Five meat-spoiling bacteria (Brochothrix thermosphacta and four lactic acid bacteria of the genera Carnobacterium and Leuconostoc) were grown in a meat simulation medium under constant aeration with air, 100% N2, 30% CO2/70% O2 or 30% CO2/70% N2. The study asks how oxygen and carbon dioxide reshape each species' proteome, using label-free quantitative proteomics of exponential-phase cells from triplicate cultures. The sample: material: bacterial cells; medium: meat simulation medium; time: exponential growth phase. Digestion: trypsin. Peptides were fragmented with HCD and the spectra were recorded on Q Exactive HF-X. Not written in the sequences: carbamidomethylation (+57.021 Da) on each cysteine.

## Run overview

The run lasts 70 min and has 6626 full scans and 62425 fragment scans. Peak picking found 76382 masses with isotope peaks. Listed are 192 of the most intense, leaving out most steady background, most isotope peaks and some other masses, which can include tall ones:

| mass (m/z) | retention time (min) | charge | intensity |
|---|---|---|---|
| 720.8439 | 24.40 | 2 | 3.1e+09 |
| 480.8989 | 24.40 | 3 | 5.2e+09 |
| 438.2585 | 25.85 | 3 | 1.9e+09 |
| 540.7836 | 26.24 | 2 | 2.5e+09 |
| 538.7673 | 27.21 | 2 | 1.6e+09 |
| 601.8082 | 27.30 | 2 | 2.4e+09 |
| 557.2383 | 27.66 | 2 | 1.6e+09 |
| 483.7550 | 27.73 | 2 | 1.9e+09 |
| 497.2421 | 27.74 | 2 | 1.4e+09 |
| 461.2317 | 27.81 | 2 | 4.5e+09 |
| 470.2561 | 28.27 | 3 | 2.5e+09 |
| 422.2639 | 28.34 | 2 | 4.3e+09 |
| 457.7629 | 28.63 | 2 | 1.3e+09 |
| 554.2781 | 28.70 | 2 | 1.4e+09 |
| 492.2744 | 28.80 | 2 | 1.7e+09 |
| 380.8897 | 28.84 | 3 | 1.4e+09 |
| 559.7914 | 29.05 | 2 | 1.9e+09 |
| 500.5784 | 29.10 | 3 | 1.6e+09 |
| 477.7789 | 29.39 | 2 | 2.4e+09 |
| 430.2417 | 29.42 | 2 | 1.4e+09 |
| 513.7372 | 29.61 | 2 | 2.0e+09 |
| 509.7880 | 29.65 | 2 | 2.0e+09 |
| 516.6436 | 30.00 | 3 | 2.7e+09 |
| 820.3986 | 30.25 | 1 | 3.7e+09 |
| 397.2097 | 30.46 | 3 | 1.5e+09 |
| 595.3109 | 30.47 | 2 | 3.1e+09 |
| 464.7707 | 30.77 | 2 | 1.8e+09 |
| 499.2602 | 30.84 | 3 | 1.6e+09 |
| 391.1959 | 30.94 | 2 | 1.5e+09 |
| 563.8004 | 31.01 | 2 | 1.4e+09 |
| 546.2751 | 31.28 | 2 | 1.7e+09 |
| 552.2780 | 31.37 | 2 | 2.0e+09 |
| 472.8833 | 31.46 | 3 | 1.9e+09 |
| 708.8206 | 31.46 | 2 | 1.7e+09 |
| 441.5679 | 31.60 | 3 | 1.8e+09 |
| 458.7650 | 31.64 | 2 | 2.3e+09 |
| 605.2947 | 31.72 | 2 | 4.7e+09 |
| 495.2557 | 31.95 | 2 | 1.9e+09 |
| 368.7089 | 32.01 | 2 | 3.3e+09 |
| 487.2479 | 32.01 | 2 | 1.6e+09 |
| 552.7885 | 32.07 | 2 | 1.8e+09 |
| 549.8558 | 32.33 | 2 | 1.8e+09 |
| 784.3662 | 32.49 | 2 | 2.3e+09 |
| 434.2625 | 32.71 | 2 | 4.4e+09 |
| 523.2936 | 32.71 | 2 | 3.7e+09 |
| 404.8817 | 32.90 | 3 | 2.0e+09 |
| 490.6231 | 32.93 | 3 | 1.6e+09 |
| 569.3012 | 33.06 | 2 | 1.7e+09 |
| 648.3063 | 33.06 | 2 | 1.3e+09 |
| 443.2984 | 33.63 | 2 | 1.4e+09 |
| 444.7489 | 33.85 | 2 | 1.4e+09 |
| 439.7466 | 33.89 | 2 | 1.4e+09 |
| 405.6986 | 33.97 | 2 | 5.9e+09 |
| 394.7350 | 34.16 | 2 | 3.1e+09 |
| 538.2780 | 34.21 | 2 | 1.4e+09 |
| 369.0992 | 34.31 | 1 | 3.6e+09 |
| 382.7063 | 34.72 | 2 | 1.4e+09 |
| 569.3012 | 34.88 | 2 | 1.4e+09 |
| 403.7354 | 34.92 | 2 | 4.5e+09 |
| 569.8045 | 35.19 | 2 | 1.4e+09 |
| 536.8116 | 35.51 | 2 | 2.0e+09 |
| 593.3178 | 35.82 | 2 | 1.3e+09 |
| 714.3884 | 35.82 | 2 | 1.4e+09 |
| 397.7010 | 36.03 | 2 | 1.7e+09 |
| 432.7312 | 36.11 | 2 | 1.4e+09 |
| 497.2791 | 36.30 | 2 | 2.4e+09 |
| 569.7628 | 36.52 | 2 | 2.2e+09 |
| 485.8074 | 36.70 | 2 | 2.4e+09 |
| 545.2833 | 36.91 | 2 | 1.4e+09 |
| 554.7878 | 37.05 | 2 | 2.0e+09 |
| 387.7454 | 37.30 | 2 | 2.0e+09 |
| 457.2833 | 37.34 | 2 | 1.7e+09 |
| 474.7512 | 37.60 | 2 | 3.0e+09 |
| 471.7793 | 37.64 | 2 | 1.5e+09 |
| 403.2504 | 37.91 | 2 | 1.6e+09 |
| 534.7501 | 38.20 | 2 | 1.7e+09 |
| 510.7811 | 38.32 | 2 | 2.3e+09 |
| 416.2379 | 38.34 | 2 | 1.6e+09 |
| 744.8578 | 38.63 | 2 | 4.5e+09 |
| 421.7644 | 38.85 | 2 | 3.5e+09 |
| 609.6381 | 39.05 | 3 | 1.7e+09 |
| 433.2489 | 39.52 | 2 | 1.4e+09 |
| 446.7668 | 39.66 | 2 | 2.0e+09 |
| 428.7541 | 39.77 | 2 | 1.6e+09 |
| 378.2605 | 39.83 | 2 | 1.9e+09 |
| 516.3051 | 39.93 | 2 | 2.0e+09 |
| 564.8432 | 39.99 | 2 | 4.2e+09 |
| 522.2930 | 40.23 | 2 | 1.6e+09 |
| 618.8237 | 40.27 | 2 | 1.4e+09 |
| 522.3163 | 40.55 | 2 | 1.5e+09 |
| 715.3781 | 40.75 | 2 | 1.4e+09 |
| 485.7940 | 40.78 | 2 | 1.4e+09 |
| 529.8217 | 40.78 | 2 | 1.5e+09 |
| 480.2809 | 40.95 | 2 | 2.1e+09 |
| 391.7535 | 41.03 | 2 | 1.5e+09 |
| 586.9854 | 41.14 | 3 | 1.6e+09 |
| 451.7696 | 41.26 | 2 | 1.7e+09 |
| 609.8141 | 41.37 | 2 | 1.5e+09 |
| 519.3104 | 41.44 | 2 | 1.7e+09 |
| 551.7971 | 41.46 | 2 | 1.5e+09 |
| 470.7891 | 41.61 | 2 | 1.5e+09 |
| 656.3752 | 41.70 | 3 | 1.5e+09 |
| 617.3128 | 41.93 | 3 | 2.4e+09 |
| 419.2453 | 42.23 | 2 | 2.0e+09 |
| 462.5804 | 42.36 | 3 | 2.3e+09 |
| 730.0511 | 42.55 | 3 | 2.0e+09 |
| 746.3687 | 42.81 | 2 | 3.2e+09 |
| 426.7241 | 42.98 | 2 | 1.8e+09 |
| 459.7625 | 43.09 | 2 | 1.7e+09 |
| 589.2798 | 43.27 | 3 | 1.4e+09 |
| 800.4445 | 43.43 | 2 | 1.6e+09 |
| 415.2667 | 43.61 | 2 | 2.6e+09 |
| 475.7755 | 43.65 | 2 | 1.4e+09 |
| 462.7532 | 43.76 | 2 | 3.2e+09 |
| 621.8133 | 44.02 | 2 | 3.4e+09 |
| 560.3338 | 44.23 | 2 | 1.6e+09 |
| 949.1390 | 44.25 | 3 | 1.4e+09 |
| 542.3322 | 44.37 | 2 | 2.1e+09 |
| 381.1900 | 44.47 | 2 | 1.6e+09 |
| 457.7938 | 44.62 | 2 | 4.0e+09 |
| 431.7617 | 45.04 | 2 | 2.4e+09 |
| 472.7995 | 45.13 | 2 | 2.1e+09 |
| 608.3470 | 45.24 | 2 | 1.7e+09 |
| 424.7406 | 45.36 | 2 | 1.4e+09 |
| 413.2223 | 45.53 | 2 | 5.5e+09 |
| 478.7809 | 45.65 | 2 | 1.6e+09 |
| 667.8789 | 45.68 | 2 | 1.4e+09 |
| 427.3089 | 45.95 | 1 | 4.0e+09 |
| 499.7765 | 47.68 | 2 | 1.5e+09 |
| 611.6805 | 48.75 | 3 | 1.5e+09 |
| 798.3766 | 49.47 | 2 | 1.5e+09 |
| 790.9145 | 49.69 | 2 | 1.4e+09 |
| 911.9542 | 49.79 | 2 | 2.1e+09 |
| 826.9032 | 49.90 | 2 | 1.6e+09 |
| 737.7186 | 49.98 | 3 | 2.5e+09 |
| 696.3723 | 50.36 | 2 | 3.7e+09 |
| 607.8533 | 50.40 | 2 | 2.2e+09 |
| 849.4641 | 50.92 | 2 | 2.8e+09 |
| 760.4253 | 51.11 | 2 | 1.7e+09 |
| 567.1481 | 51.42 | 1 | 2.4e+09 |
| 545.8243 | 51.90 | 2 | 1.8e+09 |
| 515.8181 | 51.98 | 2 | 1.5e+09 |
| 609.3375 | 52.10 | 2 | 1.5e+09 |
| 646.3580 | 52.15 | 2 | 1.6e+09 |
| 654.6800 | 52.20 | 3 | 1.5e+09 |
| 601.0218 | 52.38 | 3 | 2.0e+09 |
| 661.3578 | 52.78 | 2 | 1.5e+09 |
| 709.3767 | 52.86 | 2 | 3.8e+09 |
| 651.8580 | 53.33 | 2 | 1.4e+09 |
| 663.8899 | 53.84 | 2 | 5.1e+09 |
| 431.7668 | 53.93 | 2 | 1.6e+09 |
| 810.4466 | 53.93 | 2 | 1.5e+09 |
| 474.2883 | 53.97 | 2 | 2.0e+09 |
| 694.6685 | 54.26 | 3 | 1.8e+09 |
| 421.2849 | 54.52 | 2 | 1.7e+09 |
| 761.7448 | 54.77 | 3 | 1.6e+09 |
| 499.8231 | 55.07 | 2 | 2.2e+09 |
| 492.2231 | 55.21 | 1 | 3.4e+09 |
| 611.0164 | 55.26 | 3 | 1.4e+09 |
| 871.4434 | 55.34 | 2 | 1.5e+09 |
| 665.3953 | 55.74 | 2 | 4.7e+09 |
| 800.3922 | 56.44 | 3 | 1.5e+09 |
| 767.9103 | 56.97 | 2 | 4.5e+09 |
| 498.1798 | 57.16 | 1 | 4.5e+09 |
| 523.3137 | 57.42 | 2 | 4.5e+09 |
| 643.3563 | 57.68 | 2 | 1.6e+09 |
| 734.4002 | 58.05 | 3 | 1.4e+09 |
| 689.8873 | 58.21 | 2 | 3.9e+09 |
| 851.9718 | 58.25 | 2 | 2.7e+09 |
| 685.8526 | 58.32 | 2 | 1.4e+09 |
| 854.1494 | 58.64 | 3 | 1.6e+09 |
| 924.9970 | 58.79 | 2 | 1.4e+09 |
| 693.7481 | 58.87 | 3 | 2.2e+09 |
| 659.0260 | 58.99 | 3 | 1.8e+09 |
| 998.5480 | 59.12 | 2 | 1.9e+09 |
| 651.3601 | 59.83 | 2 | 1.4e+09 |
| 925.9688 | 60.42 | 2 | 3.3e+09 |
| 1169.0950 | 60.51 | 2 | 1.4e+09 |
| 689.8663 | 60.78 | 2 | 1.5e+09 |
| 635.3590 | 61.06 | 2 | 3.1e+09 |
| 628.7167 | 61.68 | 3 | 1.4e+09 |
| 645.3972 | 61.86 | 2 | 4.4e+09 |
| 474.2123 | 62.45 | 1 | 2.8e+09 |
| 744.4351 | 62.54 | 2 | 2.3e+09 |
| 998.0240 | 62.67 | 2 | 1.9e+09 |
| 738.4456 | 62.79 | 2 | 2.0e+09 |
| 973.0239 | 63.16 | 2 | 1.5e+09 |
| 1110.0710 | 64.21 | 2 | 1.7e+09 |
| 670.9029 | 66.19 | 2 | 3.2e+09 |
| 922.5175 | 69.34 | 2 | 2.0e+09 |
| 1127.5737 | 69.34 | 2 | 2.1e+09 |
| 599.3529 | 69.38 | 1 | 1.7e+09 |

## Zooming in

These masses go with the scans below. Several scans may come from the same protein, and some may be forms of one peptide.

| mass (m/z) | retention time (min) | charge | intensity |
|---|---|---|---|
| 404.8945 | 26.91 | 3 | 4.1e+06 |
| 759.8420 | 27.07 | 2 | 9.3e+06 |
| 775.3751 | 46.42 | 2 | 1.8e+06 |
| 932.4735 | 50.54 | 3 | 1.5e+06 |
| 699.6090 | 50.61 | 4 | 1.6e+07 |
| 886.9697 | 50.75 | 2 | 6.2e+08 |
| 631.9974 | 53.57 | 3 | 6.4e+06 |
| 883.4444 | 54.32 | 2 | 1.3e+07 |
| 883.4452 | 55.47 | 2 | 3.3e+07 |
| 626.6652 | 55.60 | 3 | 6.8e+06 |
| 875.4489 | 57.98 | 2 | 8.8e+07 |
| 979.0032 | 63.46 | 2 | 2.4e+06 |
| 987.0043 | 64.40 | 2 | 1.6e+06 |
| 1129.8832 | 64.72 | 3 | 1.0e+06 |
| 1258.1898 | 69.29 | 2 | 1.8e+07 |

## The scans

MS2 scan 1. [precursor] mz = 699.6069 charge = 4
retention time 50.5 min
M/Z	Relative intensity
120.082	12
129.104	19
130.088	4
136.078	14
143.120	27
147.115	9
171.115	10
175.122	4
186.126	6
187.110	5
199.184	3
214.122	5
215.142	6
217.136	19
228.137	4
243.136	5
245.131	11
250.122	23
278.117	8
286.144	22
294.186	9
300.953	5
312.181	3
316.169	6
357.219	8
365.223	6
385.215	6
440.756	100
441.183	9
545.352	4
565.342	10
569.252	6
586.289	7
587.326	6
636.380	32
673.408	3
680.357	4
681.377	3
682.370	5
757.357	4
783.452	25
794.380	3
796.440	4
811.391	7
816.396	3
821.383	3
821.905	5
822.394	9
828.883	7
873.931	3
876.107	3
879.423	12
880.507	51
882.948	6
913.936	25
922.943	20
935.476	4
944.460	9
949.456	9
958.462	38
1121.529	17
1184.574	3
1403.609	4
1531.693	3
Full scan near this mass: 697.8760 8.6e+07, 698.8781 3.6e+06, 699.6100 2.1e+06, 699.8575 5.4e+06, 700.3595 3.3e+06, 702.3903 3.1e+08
Assignment: GIDVKTEEETTRPADDSAPFASLAFK (prob. 99%)
From: Elongation factor G (fusA, A0AAW9K0S9)
Matched peaks: F immonium at 120.082 | y1-H2O at 129.104 | y1-NH3 at 130.088 | a2 at 143.120 | y1 at 147.115 | b2 at 171.115 | int. PF-CO at 217.136 | int. PF at 245.131 | b3 at 286.144 | y2 at 294.186 | int. APF at 316.169 | a4 at 357.219 | y3 at 365.223 | b4 at 385.215 | y8^2+ at 440.756 | y5 at 565.342 | int. PFASLA at 587.326 | y6 at 636.380 | b12^2+ at 680.357 | y7 at 783.452 | b15^2+ at 821.905 | b16^2+ at 879.423 | y8 at 880.507 | b17-H2O^2+ at 913.936 | b17^2+ at 922.943 | b18-H2O^2+ at 949.456 | b18^2+ at 958.462

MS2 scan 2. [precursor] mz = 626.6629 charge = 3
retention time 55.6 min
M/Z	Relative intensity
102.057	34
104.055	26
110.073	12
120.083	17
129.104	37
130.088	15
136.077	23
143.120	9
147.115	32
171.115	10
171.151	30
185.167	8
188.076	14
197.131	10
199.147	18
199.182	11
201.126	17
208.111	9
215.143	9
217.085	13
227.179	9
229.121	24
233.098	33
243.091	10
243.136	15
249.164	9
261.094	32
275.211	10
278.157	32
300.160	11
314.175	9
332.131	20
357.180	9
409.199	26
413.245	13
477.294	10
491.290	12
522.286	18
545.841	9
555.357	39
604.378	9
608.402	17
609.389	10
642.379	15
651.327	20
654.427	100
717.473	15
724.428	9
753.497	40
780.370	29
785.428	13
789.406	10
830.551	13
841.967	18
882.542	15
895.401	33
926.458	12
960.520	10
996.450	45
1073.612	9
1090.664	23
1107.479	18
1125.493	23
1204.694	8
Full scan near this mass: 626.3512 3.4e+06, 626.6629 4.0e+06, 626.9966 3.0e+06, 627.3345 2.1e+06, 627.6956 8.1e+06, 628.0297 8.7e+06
Assignment: KLIEAVVETDEELMMK (prob. 90%)
From: Elongation factor G (fusA, A0AAW9K0S9)
Matched peaks: E immonium at 102.057 | M immonium at 104.055 | y1-H2O at 129.104 | y1-NH3 at 130.088 | int. AV-CO at 143.120 | y1 at 147.115 | int. AV at 171.115 | int. VV-CO at 171.151 | int. VV at 199.147 | int. LI-CO at 199.182 | int. VE-CO at 201.126 | int. IE-CO at 215.143 | int. TD at 217.085 | int. LI at 227.179 | int. VE at 229.121 | int. IE at 243.136 | y2 at 278.157 | int. EAV at 300.160 | int. IEA at 314.175 | y3 at 409.199 | int. IEAV at 413.245 | y4 at 522.286 | b5 at 555.357 | y5 at 651.327 | b6 at 654.427 | b7 at 753.497 | y6 at 780.370 | b8 at 882.542 | y7 at 895.401 | y8 at 996.450 | y9-H2O at 1107.479 | y9 at 1125.493

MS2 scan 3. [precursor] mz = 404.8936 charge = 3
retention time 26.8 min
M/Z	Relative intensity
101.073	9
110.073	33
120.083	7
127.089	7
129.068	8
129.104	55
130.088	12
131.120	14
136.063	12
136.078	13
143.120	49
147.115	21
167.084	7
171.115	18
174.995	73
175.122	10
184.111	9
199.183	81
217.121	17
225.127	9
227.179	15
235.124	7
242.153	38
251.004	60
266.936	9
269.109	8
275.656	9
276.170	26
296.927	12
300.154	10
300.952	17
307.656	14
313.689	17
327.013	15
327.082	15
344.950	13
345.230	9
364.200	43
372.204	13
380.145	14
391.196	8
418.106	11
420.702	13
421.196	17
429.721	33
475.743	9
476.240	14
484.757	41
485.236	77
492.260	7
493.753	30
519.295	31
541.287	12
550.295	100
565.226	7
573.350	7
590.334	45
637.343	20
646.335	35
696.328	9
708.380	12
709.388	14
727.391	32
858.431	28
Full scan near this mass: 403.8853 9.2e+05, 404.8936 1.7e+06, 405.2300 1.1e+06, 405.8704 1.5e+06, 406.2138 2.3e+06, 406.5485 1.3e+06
Assignment: ILQMHAN[Deamidated]TRK (prob. 85%)
From: Elongation factor G (fusA, A0AAW9K0S9)
Matched peaks: Q immonium at 101.073 | H immonium at 110.073 | y1-H2O at 129.104 | y1-NH3 at 130.088 | y1 at 147.115 | a2 at 199.183 | b2 at 227.179 | int. LQ at 242.153 | int. MH at 269.109 | y6^2+ at 364.200 | y7^2+ at 429.721 | y8-NH3^2+ at 485.236 | y8^2+ at 493.753 | y4 at 519.295 | y9-H2O^2+ at 541.287 | y9^2+ at 550.295 | y5 at 590.334 | y6-H2O at 709.388 | y6 at 727.391 | y7 at 858.431

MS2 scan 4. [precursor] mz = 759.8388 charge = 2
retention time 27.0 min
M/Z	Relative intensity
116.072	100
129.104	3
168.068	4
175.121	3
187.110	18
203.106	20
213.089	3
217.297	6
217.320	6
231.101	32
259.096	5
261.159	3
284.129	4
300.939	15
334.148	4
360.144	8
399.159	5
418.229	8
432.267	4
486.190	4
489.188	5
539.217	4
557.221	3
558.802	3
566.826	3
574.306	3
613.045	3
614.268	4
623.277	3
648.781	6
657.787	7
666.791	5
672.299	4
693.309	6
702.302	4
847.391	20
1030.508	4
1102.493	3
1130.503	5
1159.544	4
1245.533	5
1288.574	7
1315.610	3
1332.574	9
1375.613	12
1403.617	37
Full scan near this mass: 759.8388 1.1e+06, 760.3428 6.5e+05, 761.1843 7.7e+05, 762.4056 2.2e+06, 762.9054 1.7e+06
Assignment: TEEETTRPADDSAP (prob. 99%)
From: Elongation factor G (fusA, A0AAW9K0S9)
Matched peaks: y1 at 116.072 | y2 at 187.110 | a2 at 203.106 | b2-H2O at 213.089 | b2 at 231.101 | int. EE at 259.096 | int. PAD at 284.129 | b3 at 360.144 | int. PADD at 399.159 | y5-H2O at 486.190 | b4 at 489.188 | y6-H2O at 557.221 | b11-H2O^2+ at 614.268 | b11^2+ at 623.277 | b12-H2O^2+ at 657.787 | b12^2+ at 666.791 | y7 at 672.299 | b13-H2O^2+ at 693.309 | b13^2+ at 702.302 | b7 at 847.391 | y10 at 1030.508 | b10 at 1130.503 | y11 at 1159.544 | b11 at 1245.533 | y12 at 1288.574 | b12 at 1332.574 | a13 at 1375.613 | b13 at 1403.617

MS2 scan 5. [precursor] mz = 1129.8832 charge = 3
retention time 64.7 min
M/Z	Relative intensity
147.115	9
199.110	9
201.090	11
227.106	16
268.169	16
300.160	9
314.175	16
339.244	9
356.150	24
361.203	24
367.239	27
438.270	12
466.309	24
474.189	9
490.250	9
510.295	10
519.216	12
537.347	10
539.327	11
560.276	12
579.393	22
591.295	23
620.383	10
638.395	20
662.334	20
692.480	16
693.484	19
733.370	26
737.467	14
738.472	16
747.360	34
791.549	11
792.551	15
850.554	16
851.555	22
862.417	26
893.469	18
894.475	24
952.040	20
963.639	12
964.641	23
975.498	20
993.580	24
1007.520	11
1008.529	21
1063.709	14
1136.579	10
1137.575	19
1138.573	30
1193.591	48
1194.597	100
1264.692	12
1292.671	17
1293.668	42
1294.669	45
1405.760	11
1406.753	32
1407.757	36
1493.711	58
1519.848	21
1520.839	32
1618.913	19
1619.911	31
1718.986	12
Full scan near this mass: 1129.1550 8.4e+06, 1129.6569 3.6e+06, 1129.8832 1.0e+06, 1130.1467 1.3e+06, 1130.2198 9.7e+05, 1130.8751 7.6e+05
Assignment: AEIYTNDLGTDIQETDIPEEYLEAATEWR via the M+2 peak (prob. 85%)
From: Elongation factor G (fusA, A0AAW9K0S9)
Matched peaks: b2 at 201.090 | b3 at 314.175 | int. PEE at 356.150 | y2 at 361.203 | int. QETD at 474.189 | y3 at 490.250 | int. PEEY at 519.216 | b5-H2O at 560.276 | y4 at 591.295 | y5 at 662.334 | y6 at 733.370 | y12^2+ at 747.360 | y7 at 862.417 | y8 at 975.498 | y9 at 1138.573 | y12 at 1493.711

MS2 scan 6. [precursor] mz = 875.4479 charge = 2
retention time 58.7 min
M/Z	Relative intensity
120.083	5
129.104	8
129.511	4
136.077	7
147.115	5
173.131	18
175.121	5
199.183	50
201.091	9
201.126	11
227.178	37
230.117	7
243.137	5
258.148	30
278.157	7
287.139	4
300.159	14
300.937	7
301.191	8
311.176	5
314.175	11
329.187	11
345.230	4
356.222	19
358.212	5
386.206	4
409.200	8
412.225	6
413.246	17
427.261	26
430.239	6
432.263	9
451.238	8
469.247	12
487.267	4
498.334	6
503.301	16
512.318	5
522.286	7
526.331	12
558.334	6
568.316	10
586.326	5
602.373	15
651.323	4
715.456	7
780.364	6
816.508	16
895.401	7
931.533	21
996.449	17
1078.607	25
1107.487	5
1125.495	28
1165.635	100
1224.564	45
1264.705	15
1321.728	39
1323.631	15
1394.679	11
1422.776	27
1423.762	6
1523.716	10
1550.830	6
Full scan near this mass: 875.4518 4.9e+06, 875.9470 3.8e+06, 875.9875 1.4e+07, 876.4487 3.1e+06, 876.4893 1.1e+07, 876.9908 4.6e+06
Against scan 2, the neutral mass is about 128.09 Da lighter. Recurring here: that scan's y1, y2, y3, y4, y5, y7, y8 and y9. Shifted by that mass: that scan's b5 to 427.261 (b4 here), b6 to 526.331 (b5 here).
Assignment: LIEAVVETDEELMMK (prob. 99%)
From: Elongation factor G (fusA, A0AAW9K0S9)
Matched peaks: y1-H2O at 129.104 | y1 at 147.115 | a2 at 199.183 | b2 at 227.178 | y2 at 278.157 | int. EAV at 300.159 | int. IEA at 314.175 | b3 at 356.222 | y3 at 409.200 | int. IEAV at 413.246 | b4 at 427.261 | a5 at 498.334 | y4 at 522.286 | b5 at 526.331 | y5 at 651.323 | y7 at 895.401 | y8 at 996.449 | y9-H2O at 1107.487 | y9 at 1125.495 | y10 at 1224.564 | y11 at 1323.631 | y12 at 1394.679 | y13 at 1523.716
Likely co-fragmented peptide: SLGATGVSFDTIVASGLR (2+), giving y1 at 175.121 | b2 at 201.126 | b3 at 258.148 | b4 at 329.187 | y3 at 345.230 | b5 at 430.239 | y4 at 432.263 | y5 at 503.301 | b7 at 586.326 | y6 at 602.373 | y7 at 715.456 | y8 at 816.508 | y9 at 931.533 | y10 at 1078.607 | y11 at 1165.635 | y12 at 1264.705 | y13 at 1321.728 | y14 at 1422.776 | y16 at 1550.830

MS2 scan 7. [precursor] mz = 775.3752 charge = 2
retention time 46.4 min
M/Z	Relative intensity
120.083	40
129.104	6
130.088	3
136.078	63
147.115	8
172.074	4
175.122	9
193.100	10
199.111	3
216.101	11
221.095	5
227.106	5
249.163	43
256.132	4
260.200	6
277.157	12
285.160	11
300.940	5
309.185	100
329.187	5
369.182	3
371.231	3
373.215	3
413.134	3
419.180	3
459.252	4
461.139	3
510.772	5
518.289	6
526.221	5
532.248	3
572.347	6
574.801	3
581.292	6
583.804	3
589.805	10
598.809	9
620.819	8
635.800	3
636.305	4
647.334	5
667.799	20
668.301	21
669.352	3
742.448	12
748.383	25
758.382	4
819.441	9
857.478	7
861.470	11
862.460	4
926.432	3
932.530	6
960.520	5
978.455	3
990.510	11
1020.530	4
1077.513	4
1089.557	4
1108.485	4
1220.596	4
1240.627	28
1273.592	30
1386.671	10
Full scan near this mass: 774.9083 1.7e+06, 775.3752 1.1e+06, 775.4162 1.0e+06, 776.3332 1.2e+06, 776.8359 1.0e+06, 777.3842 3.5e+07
Assignment: YLD[Dehydrated]GEEITEEELK (prob. 60%); YLDGE[Dehydrated]EITEEELK (prob. 30%)
From: Elongation factor G (fusA, A0AAW9K0S9)
Matched peaks under the best match: y1-H2O at 129.104 | y1-NH3 at 130.088 | Y immonium at 136.078 | y1 at 147.115 | a2 at 249.163 | y2 at 260.200 | b2 at 277.157 | y3-H2O at 371.231 | int. D[Dehydrated]GEE at 413.134 | y4 at 518.289 | y5 at 647.334 | y6 at 748.383 | y7 at 861.470 | y8 at 990.510 | y11 at 1273.592 | y12 at 1386.671

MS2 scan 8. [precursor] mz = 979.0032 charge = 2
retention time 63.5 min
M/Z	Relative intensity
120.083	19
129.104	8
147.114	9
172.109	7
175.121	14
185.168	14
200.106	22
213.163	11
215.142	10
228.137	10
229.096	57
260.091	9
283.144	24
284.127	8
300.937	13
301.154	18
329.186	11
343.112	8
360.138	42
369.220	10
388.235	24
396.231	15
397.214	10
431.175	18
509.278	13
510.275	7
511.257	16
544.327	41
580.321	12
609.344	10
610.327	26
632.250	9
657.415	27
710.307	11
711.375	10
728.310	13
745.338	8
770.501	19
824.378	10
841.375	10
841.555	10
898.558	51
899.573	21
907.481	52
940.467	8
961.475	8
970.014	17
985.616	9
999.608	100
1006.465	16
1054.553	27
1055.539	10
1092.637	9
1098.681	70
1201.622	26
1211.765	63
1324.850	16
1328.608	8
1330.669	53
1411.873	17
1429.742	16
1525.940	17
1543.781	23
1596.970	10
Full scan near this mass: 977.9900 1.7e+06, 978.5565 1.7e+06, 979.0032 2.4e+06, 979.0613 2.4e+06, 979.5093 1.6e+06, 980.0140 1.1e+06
Assignment: QATINVEFFPVMAGSAFK (prob. 90%)
From: Elongation factor G (fusA, A0AAW9K0S9)
Matched peaks: F immonium at 120.083 | y1-H2O at 129.104 | y1 at 147.114 | a2 at 172.109 | b2 at 200.106 | b3-H2O at 283.144 | b3-NH3 at 284.127 | b3 at 301.154 | int. TIN at 329.186 | b4-H2O at 396.231 | b4-NH3 at 397.214 | y5 at 509.278 | b5-H2O at 510.275 | b5-NH3 at 511.257 | y6 at 580.321 | b6-H2O at 609.344 | b6-NH3 at 610.327 | y9 at 907.481 | prec-H2O^2+ at 970.014 | y10 at 1054.553 | y11 at 1201.622 | y12 at 1330.669 | y13 at 1429.742 | y14 at 1543.781
Likely co-fragmented peptide: NNMANSLLVTGAILGVNVR (2+), giving y1 at 175.121 | b2 at 229.096 | b3 at 360.138 | y3 at 388.235 | b4 at 431.175 | y5 at 544.327 | b6 at 632.250 | y6 at 657.415 | b7 at 745.338 | y7 at 770.501 | y9 at 898.558 | y10 at 999.608 | y11 at 1098.681 | y12 at 1211.765 | y13 at 1324.850 | y14 at 1411.873 | y16 at 1596.970

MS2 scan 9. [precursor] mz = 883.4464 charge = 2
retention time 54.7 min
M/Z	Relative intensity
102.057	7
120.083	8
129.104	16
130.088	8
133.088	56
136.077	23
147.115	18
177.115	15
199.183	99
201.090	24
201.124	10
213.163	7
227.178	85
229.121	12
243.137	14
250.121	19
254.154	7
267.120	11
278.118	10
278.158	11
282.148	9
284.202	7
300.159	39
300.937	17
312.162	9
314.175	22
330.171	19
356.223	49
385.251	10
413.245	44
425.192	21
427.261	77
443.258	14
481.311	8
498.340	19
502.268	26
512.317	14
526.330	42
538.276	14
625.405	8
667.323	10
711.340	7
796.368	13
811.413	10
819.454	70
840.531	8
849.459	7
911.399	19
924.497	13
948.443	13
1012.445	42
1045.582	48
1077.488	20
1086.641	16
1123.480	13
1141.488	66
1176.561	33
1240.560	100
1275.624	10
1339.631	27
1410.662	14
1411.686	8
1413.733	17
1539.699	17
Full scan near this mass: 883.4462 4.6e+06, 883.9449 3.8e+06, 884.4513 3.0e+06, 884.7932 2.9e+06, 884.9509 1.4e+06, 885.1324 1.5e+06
Relative to scan 6, this peptide measures about 16.00 Da heavier. Recurring here: that scan's b2, b3, b4, b5, y1 and y2. Shifted by that mass: that scan's y3 to 425.192, y4 to 538.276, y5 to 667.323, y7 to 911.399, y8 to 1012.445.
Assignment: LIEAVVETDEELM[Oxidation]MK (prob. 90%); LIEAVVETDEELMM[Oxidation]K (prob. 5%)
From: Elongation factor G (fusA, A0AAW9K0S9)
Matched peaks under the best match: E immonium at 102.057 | y1-H2O at 129.104 | y1-NH3 at 130.088 | y1 at 147.115 | a2 at 199.183 | int. EA at 201.090 | int. VE-CO at 201.124 | b2 at 227.178 | int. VE at 229.121 | int. IE at 243.137 | y2 at 278.158 | int. EAV-H2O at 282.148 | int. EAV at 300.159 | int. VET-H2O at 312.162 | int. IEA at 314.175 | int. VET at 330.171 | b3 at 356.223 | int. IEAV at 413.245 | y3 at 425.192 | b4 at 427.261 | b5 at 526.330 | y4 at 538.276 | b6 at 625.405 | y5 at 667.323 | y6 at 796.368 | y7 at 911.399 | y8-CH4SO at 948.443 | y8 at 1012.445 | y9-CH4SO at 1077.488 | y9-H2O at 1123.480 | y9 at 1141.488 | y10-CH4SO at 1176.561 | y10 at 1240.560 | y11-CH4SO at 1275.624 | y11 at 1339.631 | y12 at 1410.662 | y13 at 1539.699

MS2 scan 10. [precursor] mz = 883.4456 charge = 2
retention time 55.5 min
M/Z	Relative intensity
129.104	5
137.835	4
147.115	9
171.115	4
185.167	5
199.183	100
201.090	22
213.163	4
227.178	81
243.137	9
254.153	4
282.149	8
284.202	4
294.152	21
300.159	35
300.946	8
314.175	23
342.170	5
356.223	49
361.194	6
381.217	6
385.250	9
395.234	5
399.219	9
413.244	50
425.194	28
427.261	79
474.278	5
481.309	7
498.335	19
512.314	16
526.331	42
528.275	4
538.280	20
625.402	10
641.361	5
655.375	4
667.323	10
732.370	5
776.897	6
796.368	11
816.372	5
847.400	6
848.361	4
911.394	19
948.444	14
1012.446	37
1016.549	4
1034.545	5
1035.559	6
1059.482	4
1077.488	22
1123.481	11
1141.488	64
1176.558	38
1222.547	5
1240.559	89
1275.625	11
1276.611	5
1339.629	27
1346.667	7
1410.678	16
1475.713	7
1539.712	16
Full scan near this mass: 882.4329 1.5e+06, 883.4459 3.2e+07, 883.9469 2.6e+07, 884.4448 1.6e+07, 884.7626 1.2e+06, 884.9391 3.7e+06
The same precursor as scan 9. A modification may sit on another residue here, which would move the fragments between the two sites. The peaks in common include that scan's y6, y7, y8, y9, y10, y11, y12 and y13.
Assignment: LIEAVVETDEELMM[Oxidation]K (prob. 95%)
From: Elongation factor G (fusA, A0AAW9K0S9)
Matched peaks: y1-H2O at 129.104 | y1 at 147.115 | int. AV at 171.115 | a2 at 199.183 | int. EA at 201.090 | b2 at 227.178 | int. IE at 243.137 | int. EAV-H2O at 282.149 | y2 at 294.152 | int. EAV at 300.159 | int. IEA at 314.175 | b3 at 356.223 | y3-CH4SO at 361.194 | int. IEAV at 413.244 | y3 at 425.194 | b4 at 427.261 | y4-CH4SO at 474.278 | a5 at 498.335 | b5 at 526.331 | y4 at 538.280 | b6 at 625.402 | y5 at 667.323 | y6-CH4SO at 732.370 | y6 at 796.368 | y7-CH4SO at 847.400 | y7 at 911.394 | y8-CH4SO at 948.444 | y8 at 1012.446 | y9-CH4SO at 1077.488 | y9-H2O at 1123.481 | y9 at 1141.488 | y10-CH4SO at 1176.558 | y10-H2O at 1222.547 | y10 at 1240.559 | y11-CH4SO at 1275.625 | y11 at 1339.629 | y12-CH4SO at 1346.667 | y12 at 1410.678 | y13-CH4SO at 1475.713 | y13 at 1539.712

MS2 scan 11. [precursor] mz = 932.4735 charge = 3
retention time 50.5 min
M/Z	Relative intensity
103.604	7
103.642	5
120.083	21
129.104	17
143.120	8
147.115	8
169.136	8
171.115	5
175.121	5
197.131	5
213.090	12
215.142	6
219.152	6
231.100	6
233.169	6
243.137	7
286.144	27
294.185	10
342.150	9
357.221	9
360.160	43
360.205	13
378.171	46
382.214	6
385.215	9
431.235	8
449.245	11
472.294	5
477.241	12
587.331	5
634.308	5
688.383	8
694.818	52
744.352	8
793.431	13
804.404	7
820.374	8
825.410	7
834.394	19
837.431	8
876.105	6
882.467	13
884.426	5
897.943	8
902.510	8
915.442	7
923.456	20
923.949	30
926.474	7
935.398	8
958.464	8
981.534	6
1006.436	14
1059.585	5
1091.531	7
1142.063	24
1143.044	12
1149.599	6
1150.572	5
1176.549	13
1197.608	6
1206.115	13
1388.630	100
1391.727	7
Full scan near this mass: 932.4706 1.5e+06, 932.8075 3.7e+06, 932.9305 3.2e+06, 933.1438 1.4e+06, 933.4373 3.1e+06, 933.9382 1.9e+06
Same neutral mass as scan 1, at another charge and at about the same time. Shared peaks include scan 1's b2, b3, b4, b18^2+, y1 and y2.
Assignment: GIDVKTEEETTRPADDSAPFASLAFK (prob. 90%)
From: Elongation factor G (fusA, A0AAW9K0S9)
Matched peaks: F immonium at 120.083 | y1-H2O at 129.104 | a2 at 143.120 | y1 at 147.115 | b2 at 171.115 | b3 at 286.144 | y2 at 294.185 | a4 at 357.221 | b4 at 385.215 | y23^3+ at 837.431 | prec-H2O^3+ at 926.474 | b18^2+ at 958.464 | y20^2+ at 1091.531 | y21^2+ at 1142.063 | y22-NH3^2+ at 1197.608 | y22^2+ at 1206.115

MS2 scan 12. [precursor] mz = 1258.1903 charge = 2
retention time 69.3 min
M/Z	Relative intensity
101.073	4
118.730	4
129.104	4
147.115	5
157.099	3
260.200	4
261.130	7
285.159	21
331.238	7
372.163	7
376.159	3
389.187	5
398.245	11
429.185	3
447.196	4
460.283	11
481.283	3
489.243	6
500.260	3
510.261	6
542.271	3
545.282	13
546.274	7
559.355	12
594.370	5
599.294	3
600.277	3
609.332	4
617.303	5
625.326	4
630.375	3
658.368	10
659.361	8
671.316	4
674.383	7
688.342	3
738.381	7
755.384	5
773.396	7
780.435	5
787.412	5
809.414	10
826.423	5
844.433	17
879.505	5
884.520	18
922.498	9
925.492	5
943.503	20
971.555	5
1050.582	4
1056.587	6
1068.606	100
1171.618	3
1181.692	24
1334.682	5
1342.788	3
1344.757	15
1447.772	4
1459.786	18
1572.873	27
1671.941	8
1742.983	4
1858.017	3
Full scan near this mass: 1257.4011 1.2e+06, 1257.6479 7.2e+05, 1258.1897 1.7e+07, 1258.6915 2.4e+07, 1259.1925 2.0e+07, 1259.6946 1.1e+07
Assignment: GVQLM[Oxidation]LDAVLDYLPSPLDVEAIK (prob. 99%)
From: Elongation factor G (fusA, A0AAW9K0S9)
Matched peaks: Q immonium at 101.073 | a2 at 129.104 | y1 at 147.115 | b2 at 157.099 | y2 at 260.200 | int. LM[Oxidation] at 261.130 | b3 at 285.159 | y3 at 331.238 | int. M[Oxidation]LD at 376.159 | int. QLM[Oxidation] at 389.187 | b4 at 398.245 | int. M[Oxidation]LDA at 447.196 | y4 at 460.283 | b5-CH4SO at 481.283 | int. LM[Oxidation]LD at 489.243 | int. PSPLD at 510.261 | b5 at 545.282 | y5 at 559.355 | b6-CH4SO at 594.370 | int. PSPLDV at 609.332 | int. PLDVEA at 625.326 | a6 at 630.375 | b6 at 658.368 | y6 at 674.383 | b7-H2O at 755.384 | b7 at 773.396 | b8-CH4SO at 780.435 | b8-H2O at 826.423 | b8 at 844.433 | b9-CH4SO at 879.505 | y8 at 884.520 | b9-H2O at 925.492 | b9 at 943.503 | y9 at 971.555 | b10 at 1056.587 | y10 at 1068.606 | b11 at 1171.618 | y11 at 1181.692 | b12 at 1334.682 | y12 at 1344.757 | b13 at 1447.772 | y13 at 1459.786 | y14 at 1572.873 | y15 at 1671.941 | y16 at 1742.983 | y17 at 1858.017

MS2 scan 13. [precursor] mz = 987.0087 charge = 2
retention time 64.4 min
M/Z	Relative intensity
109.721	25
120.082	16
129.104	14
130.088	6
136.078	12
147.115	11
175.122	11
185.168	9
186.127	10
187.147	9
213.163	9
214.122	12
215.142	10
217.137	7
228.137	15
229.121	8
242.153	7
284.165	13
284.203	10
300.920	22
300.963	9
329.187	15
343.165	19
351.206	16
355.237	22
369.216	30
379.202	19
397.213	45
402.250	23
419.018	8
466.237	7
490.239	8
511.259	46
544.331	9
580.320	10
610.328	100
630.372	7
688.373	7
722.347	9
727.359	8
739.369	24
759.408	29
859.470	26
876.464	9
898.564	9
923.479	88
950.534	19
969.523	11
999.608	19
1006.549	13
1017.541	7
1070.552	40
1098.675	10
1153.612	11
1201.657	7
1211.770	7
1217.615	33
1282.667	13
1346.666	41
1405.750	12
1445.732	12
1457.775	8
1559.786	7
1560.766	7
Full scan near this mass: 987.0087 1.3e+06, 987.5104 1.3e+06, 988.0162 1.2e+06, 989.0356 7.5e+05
Relative to scan 8, this peptide measures about 16.01 Da heavier. The peaks in common include scan 8's y1 and y6. Moved by the same mass: scan 8's y9 to 923.479, y10 to 1070.552, y11 to 1217.615, y12 to 1346.666, y13 to 1445.732.
Assignment: QATINVEFFPVM[Oxidation]AGSAFK (prob. 99%)
From: Elongation factor G (fusA, A0AAW9K0S9)
Matched peaks: F immonium at 120.082 | y1-H2O at 129.104 | y1-NH3 at 130.088 | y1 at 147.115 | int. NV-CO at 186.127 | int. TI-CO at 187.147 | int. NV at 214.122 | int. TI at 215.142 | int. IN at 228.137 | int. VE at 229.121 | int. TIN at 329.187 | int. NVE at 343.165 | b4-NH3 at 397.213 | int. NVEF at 490.239 | b5-NH3 at 511.259 | y6 at 580.320 | b6-NH3 at 610.328 | y7 at 727.359 | b7-NH3 at 739.369 | y9 at 923.479 | y10-CH4SO at 1006.549 | y10 at 1070.552 | y11 at 1217.615 | y12-CH4SO at 1282.667 | y12 at 1346.666 | y13 at 1445.732 | y14 at 1559.786

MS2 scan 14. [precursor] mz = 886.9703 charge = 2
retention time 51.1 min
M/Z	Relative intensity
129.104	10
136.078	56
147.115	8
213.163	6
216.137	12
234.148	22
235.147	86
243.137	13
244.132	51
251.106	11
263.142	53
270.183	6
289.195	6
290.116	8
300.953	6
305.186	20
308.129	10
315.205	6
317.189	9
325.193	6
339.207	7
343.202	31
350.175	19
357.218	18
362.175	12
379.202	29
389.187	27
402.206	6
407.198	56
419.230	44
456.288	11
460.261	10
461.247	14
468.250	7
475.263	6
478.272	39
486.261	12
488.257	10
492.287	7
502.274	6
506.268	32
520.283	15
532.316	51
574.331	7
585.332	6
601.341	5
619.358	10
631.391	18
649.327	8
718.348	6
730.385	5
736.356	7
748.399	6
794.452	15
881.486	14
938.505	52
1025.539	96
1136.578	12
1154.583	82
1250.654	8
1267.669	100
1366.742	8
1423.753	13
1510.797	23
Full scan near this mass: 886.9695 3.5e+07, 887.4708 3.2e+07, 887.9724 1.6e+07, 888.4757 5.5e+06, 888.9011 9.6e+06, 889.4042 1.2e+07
Assignment: VYSGVLESGSYVLNASK (prob. 99%)
From: Elongation factor G (fusA, A0AAW9K0S9)
Matched peaks: y1-H2O at 129.104 | Y immonium at 136.078 | y1 at 147.115 | int. VL at 213.163 | y2-H2O at 216.137 | y2 at 234.148 | a2 at 235.147 | int. LE at 243.137 | int. SGV at 244.132 | int. YS at 251.106 | b2 at 263.142 | int. GVL at 270.183 | int. YSG-H2O at 290.116 | y3 at 305.186 | int. YSG at 308.129 | b3 at 350.175 | int. SGVL at 357.218 | a4 at 379.202 | b4-H2O at 389.187 | y4-NH3 at 402.206 | b4 at 407.198 | y4 at 419.230 | y9-NH3^2+ at 461.247 | a5 at 478.272 | b5-H2O at 488.257 | b5 at 506.268 | y5 at 532.316 | b6-H2O at 601.341 | b6 at 619.358 | y6 at 631.391 | b7-H2O at 730.385 | b7 at 748.399 | y7 at 794.452 | y8 at 881.486 | y9 at 938.505 | y10 at 1025.539 | y11-H2O at 1136.578 | y11 at 1154.583 | y12 at 1267.669 | y13 at 1366.742 | y14 at 1423.753 | y15 at 1510.797

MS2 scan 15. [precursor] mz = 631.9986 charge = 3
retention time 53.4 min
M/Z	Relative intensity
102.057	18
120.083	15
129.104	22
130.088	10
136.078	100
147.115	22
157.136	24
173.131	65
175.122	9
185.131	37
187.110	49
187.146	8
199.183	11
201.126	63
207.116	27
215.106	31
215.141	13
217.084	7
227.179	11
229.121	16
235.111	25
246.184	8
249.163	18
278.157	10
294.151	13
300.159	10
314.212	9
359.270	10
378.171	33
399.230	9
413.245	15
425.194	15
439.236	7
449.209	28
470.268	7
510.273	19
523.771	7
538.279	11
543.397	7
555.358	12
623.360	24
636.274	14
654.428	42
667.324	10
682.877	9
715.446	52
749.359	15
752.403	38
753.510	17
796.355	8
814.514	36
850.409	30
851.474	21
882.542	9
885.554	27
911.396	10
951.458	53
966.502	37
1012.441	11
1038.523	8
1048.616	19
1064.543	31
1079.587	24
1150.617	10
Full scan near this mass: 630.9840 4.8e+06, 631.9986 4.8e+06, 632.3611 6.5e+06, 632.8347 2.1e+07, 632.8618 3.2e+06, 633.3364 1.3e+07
Against scan 2, this peptide measures about 16.01 Da heavier. Shared peaks include scan 2's b5, b6, b8 and y1. Shifted by that mass: that scan's y5 to 667.324, y7 to 911.396, y8 to 1012.441.
Assignment: KLIEAVVETDEELMM[Oxidation]K (prob. 60%); KLIEAVVETDEELM[Oxidation]MK (prob. 25%)
From: Elongation factor G (fusA, A0AAW9K0S9)
Matched peaks under the best match: E immonium at 102.057 | y1-H2O at 129.104 | y1-NH3 at 130.088 | y1 at 147.115 | y2 at 294.151 | y3 at 425.194 | y4 at 538.279 | b5 at 555.358 | b6 at 654.428 | y5 at 667.324 | b8 at 882.542 | y7 at 911.396 | y8 at 1012.441
Likely co-fragmented peptide: SLLTTLNEDMK (2+), giving b2 at 201.126 | y2 at 278.157 | b3 at 314.212 | y5 at 636.274 | y6 at 749.359 | y7 at 850.409 | y8 at 951.458 | y9 at 1064.543

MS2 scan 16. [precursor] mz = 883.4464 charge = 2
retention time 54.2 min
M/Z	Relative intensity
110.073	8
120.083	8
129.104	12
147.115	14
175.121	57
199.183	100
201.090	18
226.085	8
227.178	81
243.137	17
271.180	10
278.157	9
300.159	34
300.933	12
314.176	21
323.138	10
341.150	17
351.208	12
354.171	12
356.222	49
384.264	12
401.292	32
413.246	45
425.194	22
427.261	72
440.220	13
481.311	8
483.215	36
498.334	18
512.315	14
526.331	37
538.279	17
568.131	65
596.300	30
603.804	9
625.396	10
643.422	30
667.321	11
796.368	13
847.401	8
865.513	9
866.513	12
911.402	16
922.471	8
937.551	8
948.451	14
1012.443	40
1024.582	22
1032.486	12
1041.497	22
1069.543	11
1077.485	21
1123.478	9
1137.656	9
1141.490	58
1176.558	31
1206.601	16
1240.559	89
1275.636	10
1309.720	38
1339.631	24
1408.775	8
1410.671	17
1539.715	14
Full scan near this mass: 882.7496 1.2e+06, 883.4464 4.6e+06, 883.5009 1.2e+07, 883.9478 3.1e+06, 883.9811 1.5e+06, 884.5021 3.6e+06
The same precursor as scan 9 and at about the same time. Shared peaks include that scan's y6, y7, y8, y9, y10, y11, y12 and y13.
Assignment: LIEAVVETDEELM[Oxidation]MK (prob. 90%); LIEAVVETDEELMM[Oxidation]K (prob. 5%)
From: Elongation factor G (fusA, A0AAW9K0S9)
Matched peaks under the best match: y1-H2O at 129.104 | y1 at 147.115 | a2 at 199.183 | int. EA at 201.090 | b2 at 227.178 | int. IE at 243.137 | y2 at 278.157 | int. EAV at 300.159 | int. IEA at 314.176 | b3 at 356.222 | int. IEAV at 413.246 | y3 at 425.194 | b4 at 427.261 | a5 at 498.334 | b5 at 526.331 | y4 at 538.279 | b6 at 625.396 | y5 at 667.321 | y6 at 796.368 | y7-CH4SO at 847.401 | y7 at 911.402 | y8-CH4SO at 948.451 | y8 at 1012.443 | y9-CH4SO at 1077.485 | y9-H2O at 1123.478 | y9 at 1141.490 | y10-CH4SO at 1176.558 | y10 at 1240.559 | y11-CH4SO at 1275.636 | y11 at 1339.631 | y12 at 1410.671 | y13 at 1539.715
Likely co-fragmented peptide: EGATVGDISAGLSYSVIK (2+), giving y8 at 866.513 | y9 at 937.551 | y10 at 1024.582 | y13 at 1309.720

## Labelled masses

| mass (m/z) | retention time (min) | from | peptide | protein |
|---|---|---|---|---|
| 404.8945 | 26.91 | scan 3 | ILQMHAN[Deamidated]TRK | fusA |
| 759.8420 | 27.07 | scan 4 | TEEETTRPADDSAP | fusA |
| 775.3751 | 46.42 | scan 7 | YLD[Dehydrated]GEEITEEELK (site uncertain) | fusA |
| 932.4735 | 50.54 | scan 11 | GIDVKTEEETTRPADDSAPFASLAFK | fusA |
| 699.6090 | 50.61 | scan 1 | GIDVKTEEETTRPADDSAPFASLAFK | fusA |
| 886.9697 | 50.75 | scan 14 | VYSGVLESGSYVLNASK | fusA |
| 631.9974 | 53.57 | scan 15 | KLIEAVVETDEELMM[Oxidation]K (site uncertain) | fusA |
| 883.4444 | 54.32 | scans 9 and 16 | LIEAVVETDEELM[Oxidation]MK (site uncertain) | fusA |
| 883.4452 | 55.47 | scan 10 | LIEAVVETDEELMM[Oxidation]K | fusA |
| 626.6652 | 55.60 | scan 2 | KLIEAVVETDEELMMK | fusA |
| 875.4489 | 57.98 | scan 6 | LIEAVVETDEELMMK | fusA |
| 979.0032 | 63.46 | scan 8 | QATINVEFFPVMAGSAFK | fusA |
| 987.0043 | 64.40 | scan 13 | QATINVEFFPVM[Oxidation]AGSAFK | fusA |
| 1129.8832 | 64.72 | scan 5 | AEIYTNDLGTDIQETDIPEEYLEAATEWR via the M+2 peak | fusA |
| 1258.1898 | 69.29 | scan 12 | GVQLM[Oxidation]LDAVLDYLPSPLDVEAIK | fusA |

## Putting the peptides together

- Scans 1, 2, 3, 4, 5, 6, 7, 8, 9, 10, 11, 12, 13, 14, 15 and 16: 10 peptides of Elongation factor G (fusA, A0AAW9K0S9). These scans cover residues 184-212, 214-242, 247-264, 267-315, 330-346 and 355-364 of its 694 residues.